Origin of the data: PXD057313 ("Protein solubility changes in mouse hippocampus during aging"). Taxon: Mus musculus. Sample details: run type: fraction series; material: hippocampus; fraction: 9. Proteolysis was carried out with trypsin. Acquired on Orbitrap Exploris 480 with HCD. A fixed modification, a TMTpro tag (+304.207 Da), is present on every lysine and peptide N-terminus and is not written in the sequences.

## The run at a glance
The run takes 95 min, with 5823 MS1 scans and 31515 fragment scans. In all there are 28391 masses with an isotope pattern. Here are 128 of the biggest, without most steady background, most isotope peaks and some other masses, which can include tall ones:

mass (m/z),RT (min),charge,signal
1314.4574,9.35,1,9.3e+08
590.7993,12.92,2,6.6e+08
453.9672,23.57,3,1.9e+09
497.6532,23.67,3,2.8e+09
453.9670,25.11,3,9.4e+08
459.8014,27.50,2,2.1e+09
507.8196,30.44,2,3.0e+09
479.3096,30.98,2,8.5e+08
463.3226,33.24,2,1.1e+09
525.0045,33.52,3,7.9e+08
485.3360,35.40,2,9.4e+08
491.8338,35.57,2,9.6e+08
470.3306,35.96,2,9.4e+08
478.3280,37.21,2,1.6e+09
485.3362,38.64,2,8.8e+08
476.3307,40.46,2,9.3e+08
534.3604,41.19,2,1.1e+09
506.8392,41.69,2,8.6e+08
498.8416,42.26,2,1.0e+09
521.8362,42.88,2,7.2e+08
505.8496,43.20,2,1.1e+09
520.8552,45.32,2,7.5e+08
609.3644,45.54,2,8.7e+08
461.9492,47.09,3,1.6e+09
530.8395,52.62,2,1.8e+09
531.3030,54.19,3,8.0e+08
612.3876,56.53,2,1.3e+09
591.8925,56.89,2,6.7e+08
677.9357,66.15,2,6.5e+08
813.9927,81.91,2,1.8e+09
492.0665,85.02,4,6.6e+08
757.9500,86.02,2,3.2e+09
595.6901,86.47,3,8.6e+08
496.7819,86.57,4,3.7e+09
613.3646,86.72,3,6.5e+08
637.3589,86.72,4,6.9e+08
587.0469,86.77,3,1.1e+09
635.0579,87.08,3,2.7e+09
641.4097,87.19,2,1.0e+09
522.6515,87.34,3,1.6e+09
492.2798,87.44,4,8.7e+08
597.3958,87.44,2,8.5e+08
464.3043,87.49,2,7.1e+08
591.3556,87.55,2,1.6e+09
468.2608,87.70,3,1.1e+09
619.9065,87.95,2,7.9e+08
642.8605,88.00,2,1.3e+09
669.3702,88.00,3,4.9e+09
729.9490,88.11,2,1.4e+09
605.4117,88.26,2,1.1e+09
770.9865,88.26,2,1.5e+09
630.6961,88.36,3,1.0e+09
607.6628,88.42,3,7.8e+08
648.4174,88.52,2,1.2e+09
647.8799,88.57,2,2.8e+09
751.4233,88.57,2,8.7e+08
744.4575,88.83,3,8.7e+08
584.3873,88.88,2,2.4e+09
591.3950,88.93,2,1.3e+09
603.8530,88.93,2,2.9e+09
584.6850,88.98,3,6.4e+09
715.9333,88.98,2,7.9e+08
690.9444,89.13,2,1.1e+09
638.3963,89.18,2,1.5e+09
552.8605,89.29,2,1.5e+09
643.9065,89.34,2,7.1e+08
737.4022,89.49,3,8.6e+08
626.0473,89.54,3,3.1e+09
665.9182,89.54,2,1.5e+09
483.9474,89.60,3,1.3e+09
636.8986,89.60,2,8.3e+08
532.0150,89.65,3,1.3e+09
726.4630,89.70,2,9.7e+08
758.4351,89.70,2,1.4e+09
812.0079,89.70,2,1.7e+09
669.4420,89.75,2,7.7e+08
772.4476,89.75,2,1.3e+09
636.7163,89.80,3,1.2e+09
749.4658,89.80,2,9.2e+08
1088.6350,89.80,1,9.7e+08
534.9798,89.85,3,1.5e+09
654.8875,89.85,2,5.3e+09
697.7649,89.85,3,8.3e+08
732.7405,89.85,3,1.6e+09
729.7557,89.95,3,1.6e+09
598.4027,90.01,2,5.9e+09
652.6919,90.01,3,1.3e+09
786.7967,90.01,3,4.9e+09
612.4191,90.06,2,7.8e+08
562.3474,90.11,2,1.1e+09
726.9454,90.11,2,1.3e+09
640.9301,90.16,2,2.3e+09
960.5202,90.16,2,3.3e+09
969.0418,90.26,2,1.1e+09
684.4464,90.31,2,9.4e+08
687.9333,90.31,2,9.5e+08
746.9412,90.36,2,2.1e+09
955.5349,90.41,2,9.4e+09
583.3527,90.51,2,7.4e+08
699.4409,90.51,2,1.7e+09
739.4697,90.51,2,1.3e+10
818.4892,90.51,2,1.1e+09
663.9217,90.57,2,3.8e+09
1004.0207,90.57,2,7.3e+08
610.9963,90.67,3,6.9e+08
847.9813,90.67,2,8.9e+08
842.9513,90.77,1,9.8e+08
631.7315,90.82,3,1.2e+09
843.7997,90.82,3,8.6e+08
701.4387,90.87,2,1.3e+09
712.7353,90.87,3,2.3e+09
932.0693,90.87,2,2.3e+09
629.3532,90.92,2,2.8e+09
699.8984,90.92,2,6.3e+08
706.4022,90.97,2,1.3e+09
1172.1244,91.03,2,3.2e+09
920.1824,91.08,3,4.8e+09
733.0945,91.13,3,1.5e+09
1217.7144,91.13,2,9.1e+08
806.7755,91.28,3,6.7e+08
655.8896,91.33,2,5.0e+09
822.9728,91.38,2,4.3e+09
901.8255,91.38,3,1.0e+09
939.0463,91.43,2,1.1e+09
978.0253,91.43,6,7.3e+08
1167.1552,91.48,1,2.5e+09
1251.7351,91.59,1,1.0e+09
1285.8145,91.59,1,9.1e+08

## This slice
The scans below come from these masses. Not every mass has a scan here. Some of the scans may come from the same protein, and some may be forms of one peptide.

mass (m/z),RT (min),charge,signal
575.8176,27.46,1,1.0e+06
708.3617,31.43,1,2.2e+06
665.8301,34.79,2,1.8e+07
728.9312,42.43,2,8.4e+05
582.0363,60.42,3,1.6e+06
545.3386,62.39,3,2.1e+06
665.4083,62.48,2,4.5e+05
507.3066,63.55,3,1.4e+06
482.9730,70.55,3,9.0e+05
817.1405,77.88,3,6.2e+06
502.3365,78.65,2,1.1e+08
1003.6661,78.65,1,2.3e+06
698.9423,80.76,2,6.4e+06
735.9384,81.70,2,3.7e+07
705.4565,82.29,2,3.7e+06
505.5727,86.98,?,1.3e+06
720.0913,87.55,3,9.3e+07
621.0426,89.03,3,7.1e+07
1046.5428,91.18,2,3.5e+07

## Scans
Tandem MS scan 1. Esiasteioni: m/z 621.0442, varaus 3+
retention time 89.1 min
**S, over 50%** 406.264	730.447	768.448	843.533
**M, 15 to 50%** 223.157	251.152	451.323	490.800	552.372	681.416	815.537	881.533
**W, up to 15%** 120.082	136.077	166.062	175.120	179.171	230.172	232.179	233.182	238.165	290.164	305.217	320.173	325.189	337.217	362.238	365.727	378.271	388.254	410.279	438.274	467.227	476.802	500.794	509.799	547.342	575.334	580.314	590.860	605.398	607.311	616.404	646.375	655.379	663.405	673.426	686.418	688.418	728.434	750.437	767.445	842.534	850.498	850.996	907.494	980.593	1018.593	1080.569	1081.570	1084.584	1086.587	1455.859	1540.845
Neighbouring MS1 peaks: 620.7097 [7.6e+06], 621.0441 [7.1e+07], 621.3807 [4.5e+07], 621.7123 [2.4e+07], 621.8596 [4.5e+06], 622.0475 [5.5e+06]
Shortlist:
* TPLGGIHLSETK: 0.99
Protein: Disco interacting protein 2 homolog C (Dip2c, E9PWR4)
Annotation:
  843.533 b6
  730.447 b5
  768.448 y4
  406.264 b1
  815.537 a6
  490.800 b7(2+)
  881.533 y5
  451.323 y1
  552.372 y2
  223.157 int IH-CO
  251.152 int IH
  681.416 y3
  673.426 b4
  616.404 b3
  1018.593 y6
  305.217 intact tag
  728.434 y11(2+)
  750.437 y4-H2O
  509.799 y6(2+)
  575.334 int PLGGIH
  980.593 b7
  325.189 int PLGG
  438.274 int PLGGI
  646.375 b10-H2O(2+)
  590.860 b9(2+)
  547.342 b8(2+)
  378.271 a1
  500.794 y6-H2O(2+)
  467.227 int HLSE
  663.405 y3-H2O
  655.379 b10(2+)
  1455.859 y11

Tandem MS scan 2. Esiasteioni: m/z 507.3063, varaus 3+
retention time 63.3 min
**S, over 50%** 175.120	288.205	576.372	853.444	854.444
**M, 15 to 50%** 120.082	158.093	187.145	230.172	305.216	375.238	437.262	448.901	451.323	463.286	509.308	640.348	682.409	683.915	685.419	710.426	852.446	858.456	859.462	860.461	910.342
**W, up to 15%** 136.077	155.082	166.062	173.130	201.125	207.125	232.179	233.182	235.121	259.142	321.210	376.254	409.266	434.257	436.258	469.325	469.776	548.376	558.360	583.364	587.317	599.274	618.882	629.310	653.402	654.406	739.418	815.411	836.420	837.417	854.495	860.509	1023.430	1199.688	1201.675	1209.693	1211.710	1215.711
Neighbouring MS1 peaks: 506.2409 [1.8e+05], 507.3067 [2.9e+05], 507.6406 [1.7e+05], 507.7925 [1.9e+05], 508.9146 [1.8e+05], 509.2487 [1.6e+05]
Shortlist:
* ASLPHGAMK: 0.99
Protein: Hyccin (Hycc1, Q6P9N1)
Annotation:
  576.372 b3
  451.323 y1
  463.286 b2
  710.426 y4
  305.216 intact tag
  548.376 a3
  434.257 b6(2+)
  558.360 b3-H2O
  376.254 b1
  469.776 b7(2+)
  653.402 y3

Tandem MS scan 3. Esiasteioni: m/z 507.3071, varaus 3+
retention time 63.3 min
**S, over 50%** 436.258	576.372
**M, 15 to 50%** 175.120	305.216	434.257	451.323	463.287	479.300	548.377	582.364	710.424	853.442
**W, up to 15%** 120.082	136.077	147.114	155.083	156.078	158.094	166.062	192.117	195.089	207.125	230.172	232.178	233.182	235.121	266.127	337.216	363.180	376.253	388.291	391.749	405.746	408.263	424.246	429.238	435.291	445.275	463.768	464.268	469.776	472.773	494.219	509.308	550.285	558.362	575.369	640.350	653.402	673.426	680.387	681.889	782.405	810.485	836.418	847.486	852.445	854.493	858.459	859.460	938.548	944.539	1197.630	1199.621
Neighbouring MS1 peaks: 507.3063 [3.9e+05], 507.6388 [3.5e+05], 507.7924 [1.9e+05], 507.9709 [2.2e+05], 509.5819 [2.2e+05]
The same precursor as scan 2 and at about the same time. Recurring here: that scan's b1, b2, b3, b6(2+), b7(2+), y1, y3 and y4.
Shortlist:
* ASLPHGAMK: 0.99
Protein: Hyccin (Hycc1, Q6P9N1)
Annotation:
  576.372 b3
  463.287 b2
  710.424 y4
  451.323 y1
  548.377 a3
  434.257 b6(2+)
  305.216 intact tag
  582.364 y2
  235.121 int PH
  558.362 b3-H2O
  653.402 y3
  207.125 int PH-CO
  405.746 b5(2+)
  376.253 b1
  424.246 y5(2+)
  944.539 y6
  847.486 y5
  469.776 b7(2+)
  445.275 b2-H2O
  472.773 y6(2+)
  195.089 int HG
  494.219 int PHGAM
  266.127 int HGA
  363.180 int PHGA
  810.485 b5
  673.426 b4
  435.291 a2
  938.548 b7

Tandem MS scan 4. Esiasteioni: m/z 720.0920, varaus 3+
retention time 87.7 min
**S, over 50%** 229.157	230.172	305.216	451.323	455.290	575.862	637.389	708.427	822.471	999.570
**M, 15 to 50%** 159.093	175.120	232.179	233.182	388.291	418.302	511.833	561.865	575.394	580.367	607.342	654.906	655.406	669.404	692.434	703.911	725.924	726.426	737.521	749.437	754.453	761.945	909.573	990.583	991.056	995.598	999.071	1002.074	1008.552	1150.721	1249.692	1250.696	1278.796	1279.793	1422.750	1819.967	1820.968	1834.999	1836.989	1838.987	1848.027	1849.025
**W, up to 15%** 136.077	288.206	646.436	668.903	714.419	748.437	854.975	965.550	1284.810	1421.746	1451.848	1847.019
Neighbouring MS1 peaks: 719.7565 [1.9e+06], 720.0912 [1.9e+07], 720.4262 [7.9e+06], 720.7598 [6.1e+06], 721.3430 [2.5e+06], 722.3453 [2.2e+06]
Shortlist:
* KGDLQWNAGEK: 0.99
Protein: Clathrin coat assembly protein AP180 (Snap91, Q61548)
Annotation:
  451.323 y1
  637.389 y3
  455.290 b3(2+)
  575.862 b5(2+)
  708.427 y4
  305.216 intact tag
  822.471 y5
  726.426 b7(2+) isotope
  1008.552 y6
  725.924 b7(2+)
  909.573 b3
  1250.696 y8 isotope
  580.367 y2
  511.833 b4(2+)
  159.093 immonium W
  737.521 b1
  1249.692 y8
  1150.721 b5
  1422.750 y10 isotope
  669.404 b6(2+) isotope
  1421.746 y10
  714.419 precursor-NH3(3+)
  668.903 b6(2+)

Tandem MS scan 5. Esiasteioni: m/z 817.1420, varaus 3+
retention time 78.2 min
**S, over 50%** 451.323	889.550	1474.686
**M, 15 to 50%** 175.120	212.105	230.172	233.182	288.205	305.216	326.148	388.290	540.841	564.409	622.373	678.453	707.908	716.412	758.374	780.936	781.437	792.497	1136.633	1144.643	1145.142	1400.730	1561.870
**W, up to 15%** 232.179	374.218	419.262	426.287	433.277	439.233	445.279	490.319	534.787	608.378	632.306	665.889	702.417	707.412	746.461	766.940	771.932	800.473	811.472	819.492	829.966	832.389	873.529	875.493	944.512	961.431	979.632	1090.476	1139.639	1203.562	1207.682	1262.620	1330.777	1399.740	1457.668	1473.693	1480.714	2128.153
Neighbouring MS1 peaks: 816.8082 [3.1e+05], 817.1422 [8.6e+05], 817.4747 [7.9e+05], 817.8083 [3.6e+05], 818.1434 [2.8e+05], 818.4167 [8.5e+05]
Shortlist:
* NKQTYSTEPNNLK: 0.99
Protein: Large ribosomal subunit protein eL28 (Rpl28, P41105)
Annotation:
  451.323 y1
  889.550 y5
  781.437 b8(2+) isotope
  780.936 b8(2+)
  305.216 intact tag
  678.453 y3
  326.148 int PNN
  564.409 y2
  792.497 y4
  622.373 b5(2+)
  540.841 b4(2+)
  212.105 int PN
  716.412 b7(2+)
  707.908 b7-H2O(2+) isotope
  665.889 b6(2+)
  707.412 b7-H2O(2+)
  490.319 b3(2+)
  445.279 y5(2+)
  426.287 b2(2+)
  419.262 b1
  811.472 precursor-NH3(3+)
  439.233 int PNNL
  979.632 b3
  771.932 b8-H2O(2+)
  1330.777 b6

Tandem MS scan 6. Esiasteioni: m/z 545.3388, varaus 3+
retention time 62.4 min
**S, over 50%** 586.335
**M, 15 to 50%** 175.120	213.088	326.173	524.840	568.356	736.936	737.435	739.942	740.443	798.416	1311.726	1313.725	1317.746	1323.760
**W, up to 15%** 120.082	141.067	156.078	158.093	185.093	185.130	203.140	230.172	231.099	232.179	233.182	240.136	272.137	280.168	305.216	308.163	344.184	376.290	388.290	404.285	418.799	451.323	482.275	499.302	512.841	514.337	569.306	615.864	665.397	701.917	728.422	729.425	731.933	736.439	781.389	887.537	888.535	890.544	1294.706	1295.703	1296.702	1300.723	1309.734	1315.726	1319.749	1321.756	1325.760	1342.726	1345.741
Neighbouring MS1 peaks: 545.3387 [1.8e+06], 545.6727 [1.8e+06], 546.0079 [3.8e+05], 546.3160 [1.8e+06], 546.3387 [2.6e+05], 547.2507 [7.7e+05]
Shortlist:
* VKPDSPLNR: 0.99
Protein: Transcription factor RFX3 (Rfx3, P48381)
Annotation:
  586.335 y5
  175.120 y1
  798.416 y7
  524.840 b4(2+)
  568.356 b5(2+)
  404.285 b1
  305.216 intact tag
  418.799 b2(2+)
  499.302 y4
  272.137 y2-NH3
  569.306 y5-NH3
  615.864 y8(2+)
  158.093 y1-NH3
  482.275 y4-NH3
  376.290 a1
  781.389 y7-NH3

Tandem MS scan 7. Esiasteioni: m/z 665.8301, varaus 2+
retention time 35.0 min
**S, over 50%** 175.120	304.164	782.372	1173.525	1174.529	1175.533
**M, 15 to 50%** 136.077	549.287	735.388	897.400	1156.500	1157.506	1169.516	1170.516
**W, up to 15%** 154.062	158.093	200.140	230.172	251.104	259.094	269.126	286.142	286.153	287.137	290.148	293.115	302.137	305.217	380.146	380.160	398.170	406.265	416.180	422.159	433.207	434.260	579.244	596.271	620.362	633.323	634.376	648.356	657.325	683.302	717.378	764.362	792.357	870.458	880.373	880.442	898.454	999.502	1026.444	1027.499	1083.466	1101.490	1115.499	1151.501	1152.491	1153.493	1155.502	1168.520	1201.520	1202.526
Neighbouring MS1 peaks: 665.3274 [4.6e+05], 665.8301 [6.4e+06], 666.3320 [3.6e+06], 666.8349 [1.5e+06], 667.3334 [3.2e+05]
Shortlist:
* EDVSYEER: 0.99
Protein: Heme-binding protein 1 (Hebp1, Q9R257)
Annotation:
  782.372 y6
  304.164 y2
  175.120 y1
  549.287 b2
  735.388 b4
  136.077 immonium Y
  897.400 y7
  158.093 y1-NH3
  648.356 b3
  717.378 b4-H2O
  1027.499 b6
  683.302 y5
  898.454 b5
  287.137 y2-NH3
  434.260 b1
  596.271 y4
  579.244 y4-NH3
  433.207 y3
  870.458 a5
  251.104 int SY
  764.362 y6-H2O
  880.442 b5-H2O
  416.180 y3-NH3
  293.115 int YE
  305.217 intact tag
  999.502 a6
  422.159 int YEE
  286.153 y2-H2O
  880.373 y7-NH3
  620.362 a3
  406.265 a1
  380.146 int SYE
  259.094 int EE
  302.137 int DVS

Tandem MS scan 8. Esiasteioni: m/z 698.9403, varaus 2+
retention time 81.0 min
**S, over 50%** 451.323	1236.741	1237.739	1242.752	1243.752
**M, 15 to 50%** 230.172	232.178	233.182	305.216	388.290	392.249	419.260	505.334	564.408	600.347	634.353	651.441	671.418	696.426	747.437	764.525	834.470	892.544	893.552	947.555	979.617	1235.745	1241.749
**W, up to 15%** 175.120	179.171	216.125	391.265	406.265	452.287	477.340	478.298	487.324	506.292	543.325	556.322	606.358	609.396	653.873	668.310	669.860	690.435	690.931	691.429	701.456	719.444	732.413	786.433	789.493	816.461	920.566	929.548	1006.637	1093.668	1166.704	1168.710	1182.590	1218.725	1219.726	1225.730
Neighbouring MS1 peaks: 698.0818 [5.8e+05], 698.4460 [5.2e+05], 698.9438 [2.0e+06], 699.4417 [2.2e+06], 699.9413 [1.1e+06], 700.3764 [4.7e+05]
Shortlist:
* SLPVSGTK: 0.98
Protein: Myocardin-related transcription factor A (Mrtfa, Q8K4J6)
Annotation:
  451.323 y1
  305.216 intact tag
  505.334 b2
  392.249 b1
  892.544 y6
  696.426 y4
  701.456 b4
  609.396 y3
  477.340 a2
  487.324 b2-H2O

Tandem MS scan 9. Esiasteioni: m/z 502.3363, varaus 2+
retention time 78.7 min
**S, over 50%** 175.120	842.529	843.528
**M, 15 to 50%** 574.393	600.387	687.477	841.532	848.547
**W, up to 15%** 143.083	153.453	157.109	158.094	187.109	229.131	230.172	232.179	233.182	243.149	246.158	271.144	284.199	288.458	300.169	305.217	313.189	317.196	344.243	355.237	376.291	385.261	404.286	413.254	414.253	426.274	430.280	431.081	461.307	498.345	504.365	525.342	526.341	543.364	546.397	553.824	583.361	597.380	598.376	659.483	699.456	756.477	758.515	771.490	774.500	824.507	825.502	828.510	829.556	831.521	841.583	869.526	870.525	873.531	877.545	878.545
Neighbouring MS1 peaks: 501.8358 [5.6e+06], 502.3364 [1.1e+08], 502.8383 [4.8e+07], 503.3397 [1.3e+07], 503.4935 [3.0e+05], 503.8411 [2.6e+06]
Shortlist:
* VGLIAAR: 0.99
Protein: Large ribosomal subunit protein uL2 (Rpl8, P62918)
Annotation:
  175.120 y1
  574.393 b3
  687.477 b4
  600.387 y6
  758.515 b5
  158.094 y1-NH3
  300.169 y3-NH3
  229.131 y2-NH3
  461.307 b2
  404.286 b1
  546.397 a3
  284.199 int GLI
  317.196 y3
  355.237 int GLIA
  376.291 a1
  413.254 y4-NH3
  305.217 intact tag
  430.280 y4
  246.158 y2
  659.483 a4
  526.341 y5-NH3
  583.361 y6-NH3
  157.109 y1-H2O
  543.364 y5
  829.556 b6

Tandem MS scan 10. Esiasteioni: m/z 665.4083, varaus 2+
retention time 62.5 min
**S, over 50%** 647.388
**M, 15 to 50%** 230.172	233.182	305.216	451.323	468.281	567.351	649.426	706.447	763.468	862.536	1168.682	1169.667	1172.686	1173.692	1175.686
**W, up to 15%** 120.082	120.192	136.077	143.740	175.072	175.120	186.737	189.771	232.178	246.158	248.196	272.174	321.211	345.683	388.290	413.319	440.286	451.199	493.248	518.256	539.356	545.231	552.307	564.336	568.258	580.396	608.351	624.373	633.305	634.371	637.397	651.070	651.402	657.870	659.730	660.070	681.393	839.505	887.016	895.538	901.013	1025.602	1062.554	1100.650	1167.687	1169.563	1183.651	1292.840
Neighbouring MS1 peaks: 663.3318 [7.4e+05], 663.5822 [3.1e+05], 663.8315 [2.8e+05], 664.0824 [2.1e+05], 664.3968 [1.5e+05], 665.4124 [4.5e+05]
Shortlist:
* YVGGPTK: 0.95
Protein: Tripeptidyl-peptidase 1 (Tpp1, O89023)
Annotation:
  468.281 b1
  451.323 y1
  763.468 y5
  305.216 intact tag
  567.351 b2
  649.426 y3
  862.536 y6
  706.447 y4
  440.286 a1
  624.373 b3
  681.393 b4
  136.077 immonium Y
  539.356 a2

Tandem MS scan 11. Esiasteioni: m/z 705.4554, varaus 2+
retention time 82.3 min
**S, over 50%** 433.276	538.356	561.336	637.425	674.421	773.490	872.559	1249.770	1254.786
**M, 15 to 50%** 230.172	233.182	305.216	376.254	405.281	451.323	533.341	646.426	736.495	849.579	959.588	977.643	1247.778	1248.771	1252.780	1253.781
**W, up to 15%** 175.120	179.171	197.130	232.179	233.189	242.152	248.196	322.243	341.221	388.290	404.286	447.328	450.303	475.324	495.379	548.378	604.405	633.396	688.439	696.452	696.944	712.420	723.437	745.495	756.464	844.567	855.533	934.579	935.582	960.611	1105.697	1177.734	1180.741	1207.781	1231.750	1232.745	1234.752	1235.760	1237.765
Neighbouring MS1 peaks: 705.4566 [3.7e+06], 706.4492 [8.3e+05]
Shortlist:
* QQLVVSK: 0.99
Protein: Kelch-like protein 9 (Klhl9, Q6ZPT1) (or a close relative)
Annotation:
  773.490 b4
  674.421 b3
  637.425 y3
  538.356 y2
  433.276 b1
  561.336 b2
  872.559 b5
  736.495 y4
  451.323 y1
  305.216 intact tag
  977.643 y6
  849.579 y5
  405.281 a1
  959.588 b6
  646.426 a3
  533.341 a2
  745.495 a4
  960.611 y6-NH3
  696.944 precursor-NH3(2+)
  756.464 b4-NH3
  844.567 a5
  696.452 precursor-H2O(2+)
  242.152 int QL
  341.221 int QLV
  855.533 b5-NH3

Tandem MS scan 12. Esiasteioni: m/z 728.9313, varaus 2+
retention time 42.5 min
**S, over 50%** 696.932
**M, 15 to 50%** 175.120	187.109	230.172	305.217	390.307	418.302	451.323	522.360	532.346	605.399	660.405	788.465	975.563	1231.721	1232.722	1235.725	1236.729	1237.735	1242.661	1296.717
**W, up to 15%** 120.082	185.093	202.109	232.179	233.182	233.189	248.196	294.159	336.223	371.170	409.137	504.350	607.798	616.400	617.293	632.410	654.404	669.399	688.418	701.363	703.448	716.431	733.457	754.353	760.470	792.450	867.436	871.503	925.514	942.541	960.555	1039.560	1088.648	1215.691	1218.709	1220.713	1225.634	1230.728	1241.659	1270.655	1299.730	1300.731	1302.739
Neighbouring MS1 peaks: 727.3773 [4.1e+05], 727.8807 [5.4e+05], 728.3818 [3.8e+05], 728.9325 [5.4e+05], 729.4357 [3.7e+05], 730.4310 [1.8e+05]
Shortlist:
* LNQQM[Oxidation]AK: 0.99
Protein: Signal recognition particle subunit SRP54 (Srp54, P14576)
Annotation:
  696.932 precursor-CH4SO(2+)
  451.323 y1
  305.217 intact tag
  418.302 b1
  605.399 y3-CH4SO
  788.465 b4
  660.405 b3
  522.360 y2
  390.307 a1
  532.346 b2
  975.563 y6-CH4SO
  871.503 b5-CH4SO
  760.470 a4
  632.410 a3
  942.541 b6-CH4SO
  669.399 y3
  733.457 y4-CH4SO
  504.350 a2
  1039.560 y6
  371.170 int NQQ
  925.514 y5

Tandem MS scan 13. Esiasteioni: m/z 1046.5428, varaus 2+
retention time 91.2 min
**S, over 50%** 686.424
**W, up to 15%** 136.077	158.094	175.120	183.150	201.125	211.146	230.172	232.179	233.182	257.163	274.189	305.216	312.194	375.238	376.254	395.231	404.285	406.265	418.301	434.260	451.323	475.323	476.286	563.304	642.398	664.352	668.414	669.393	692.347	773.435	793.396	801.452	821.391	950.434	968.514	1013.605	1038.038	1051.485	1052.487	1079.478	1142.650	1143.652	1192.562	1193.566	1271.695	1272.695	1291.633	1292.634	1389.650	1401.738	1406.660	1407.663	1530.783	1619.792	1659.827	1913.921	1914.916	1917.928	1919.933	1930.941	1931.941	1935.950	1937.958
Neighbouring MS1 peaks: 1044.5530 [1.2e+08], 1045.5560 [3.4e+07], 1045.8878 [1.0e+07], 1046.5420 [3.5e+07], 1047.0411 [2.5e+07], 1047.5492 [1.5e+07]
Shortlist:
* EEEEEELVDPLTTVR: 0.99
Protein: Cytochrome b-c1 complex subunit 6, mitochondrial (Uqcrh, P99028)
Annotation:
  686.424 y6
  1407.663 b9 isotope
  175.120 y1
  1079.478 b6
  1406.660 b9
  434.260 b1
  305.216 intact tag
  950.434 b5
  821.391 b4
  692.347 b3
  668.414 y6-H2O
  1193.566 b7 isotope
  563.304 b2
  1192.562 b7
  669.393 y6-NH3
  1292.634 b8 isotope
  1143.652 y10 isotope
  1013.605 y9
  801.452 y7
  406.265 a1
  1291.633 b8
  183.150 int PL-CO
  312.194 int PLT
  211.146 int PL
  476.286 y4
  1142.650 y10
  158.094 y1-NH3
  274.189 y2
  257.163 y2-NH3
  793.396 a4
  1052.487 a6 isotope
  375.238 y3
  1051.485 a6
  1271.695 y11
  664.352 a3
  201.125 int TV

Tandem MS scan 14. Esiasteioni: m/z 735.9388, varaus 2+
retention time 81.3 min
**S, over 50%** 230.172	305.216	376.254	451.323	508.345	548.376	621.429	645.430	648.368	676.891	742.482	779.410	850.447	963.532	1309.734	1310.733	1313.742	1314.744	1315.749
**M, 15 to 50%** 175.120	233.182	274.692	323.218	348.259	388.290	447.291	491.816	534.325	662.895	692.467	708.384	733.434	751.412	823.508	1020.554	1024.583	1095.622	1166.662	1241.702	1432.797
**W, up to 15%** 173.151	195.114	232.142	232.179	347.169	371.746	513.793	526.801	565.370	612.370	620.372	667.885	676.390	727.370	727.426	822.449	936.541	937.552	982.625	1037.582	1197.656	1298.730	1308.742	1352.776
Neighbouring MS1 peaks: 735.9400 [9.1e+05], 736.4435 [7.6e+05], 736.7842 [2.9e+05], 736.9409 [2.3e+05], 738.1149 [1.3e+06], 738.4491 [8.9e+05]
Shortlist:
* AASNMALGK: 0.99
Protein: Serine/threonine-protein phosphatase 5 (Ppp5c, Q60676)
Annotation:
  850.447 b6
  508.345 y2
  376.254 b1
  451.323 y1
  648.368 b4
  621.429 y3
  963.532 b7
  779.410 b5
  305.216 intact tag
  692.467 y4
  447.291 b2
  1095.622 y8
  534.325 b3
  1024.583 y7
  823.508 y5
  348.259 a1
  751.412 a5
  1020.554 b8
  822.449 a6
  727.426 precursor-NH3(2+)
  620.372 a4
  937.552 y6

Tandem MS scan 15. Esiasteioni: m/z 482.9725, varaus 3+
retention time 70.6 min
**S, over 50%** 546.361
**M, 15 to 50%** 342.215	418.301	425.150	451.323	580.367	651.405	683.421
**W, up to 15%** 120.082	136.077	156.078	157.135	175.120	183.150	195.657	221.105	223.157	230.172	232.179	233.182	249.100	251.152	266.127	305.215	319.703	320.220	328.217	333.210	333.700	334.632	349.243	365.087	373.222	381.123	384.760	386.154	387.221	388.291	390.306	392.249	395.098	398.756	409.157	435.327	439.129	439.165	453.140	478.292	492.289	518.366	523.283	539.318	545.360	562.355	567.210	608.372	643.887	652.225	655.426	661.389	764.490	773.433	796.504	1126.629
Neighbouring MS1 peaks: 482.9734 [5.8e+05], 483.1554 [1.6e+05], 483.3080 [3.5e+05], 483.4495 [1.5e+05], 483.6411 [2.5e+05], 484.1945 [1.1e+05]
Shortlist:
* LQHLAEK: 0.99
Protein: Alpha-actinin-3 (Actn3, O88990)
Annotation:
  546.361 b2
  651.405 y3
  418.301 b1
  342.215 b3(2+)
  580.367 y2
  451.323 y1
  683.421 b3
  764.490 y4
  518.366 a2
  305.215 intact tag
  655.426 a3
  562.355 y2-H2O
  223.157 int HL-CO
  398.756 b4(2+)
  390.306 a1
  796.504 b4
  251.152 int HL
  266.127 int QH
  333.700 b3-NH3(2+)
  333.210 b3-H2O(2+)

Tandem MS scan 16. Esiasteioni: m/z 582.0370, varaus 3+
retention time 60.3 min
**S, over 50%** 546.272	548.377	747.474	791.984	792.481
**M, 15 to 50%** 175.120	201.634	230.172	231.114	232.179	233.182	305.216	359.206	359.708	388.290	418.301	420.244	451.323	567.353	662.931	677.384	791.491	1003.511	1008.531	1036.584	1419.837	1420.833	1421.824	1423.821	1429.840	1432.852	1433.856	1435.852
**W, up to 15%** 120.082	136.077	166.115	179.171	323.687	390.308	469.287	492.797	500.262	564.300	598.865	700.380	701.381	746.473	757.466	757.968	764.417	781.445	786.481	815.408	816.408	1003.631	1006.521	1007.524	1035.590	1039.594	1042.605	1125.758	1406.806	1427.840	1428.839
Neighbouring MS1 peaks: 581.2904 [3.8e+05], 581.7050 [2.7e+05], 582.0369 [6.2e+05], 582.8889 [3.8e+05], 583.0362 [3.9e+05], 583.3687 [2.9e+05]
Shortlist:
* DGSLSKPK: 0.85
* something unlisted: 0.15
Protein: WD repeat and coiled-coil-containing protein (Wdcp, A0A1Y7VJP4)
Annotation:
  548.377 y2
  305.216 intact tag
  451.323 y1
  420.244 b1
  662.931 y7(2+)
  677.384 b4
  598.865 b6(2+)
  764.417 b5
  564.300 b3

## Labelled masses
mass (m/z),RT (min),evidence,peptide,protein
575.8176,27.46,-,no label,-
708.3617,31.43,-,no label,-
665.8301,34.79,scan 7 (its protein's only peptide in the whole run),EDVSYEER,Hebp1 (rests on one peptide)
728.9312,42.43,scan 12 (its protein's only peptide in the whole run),LNQQM[Oxidation]AK,Srp54 (rests on one peptide)
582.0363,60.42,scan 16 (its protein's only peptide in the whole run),DGSLSKPK,Wdcp (rests on one peptide)
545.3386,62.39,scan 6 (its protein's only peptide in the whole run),VKPDSPLNR,Rfx3 (rests on one peptide)
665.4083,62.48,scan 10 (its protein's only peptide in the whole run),YVGGPTK,Tpp1 (rests on one peptide)
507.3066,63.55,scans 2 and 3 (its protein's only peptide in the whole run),ASLPHGAMK,Hycc1 (rests on one peptide)
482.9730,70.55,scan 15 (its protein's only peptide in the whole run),LQHLAEK,Actn3 (rests on one peptide)
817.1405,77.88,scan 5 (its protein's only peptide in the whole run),NKQTYSTEPNNLK,Rpl28 (rests on one peptide)
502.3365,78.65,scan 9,VGLIAAR,Rpl8
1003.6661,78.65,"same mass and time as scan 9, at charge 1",VGLIAAR,Rpl8
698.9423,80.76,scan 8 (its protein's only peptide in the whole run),SLPVSGTK,Mrtfa (rests on one peptide)
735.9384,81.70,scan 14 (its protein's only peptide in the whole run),AASNMALGK,Ppp5c (rests on one peptide)
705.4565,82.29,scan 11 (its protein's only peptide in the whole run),QQLVVSK,Klhl9 (or a close relative) (rests on one peptide)
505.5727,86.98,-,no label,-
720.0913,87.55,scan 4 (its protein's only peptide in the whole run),KGDLQWNAGEK,Snap91 (rests on one peptide)
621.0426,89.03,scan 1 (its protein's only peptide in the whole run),TPLGGIHLSETK,Dip2c (rests on one peptide)
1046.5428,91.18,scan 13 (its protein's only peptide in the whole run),EEEEEELVDPLTTVR,Uqcrh (rests on one peptide)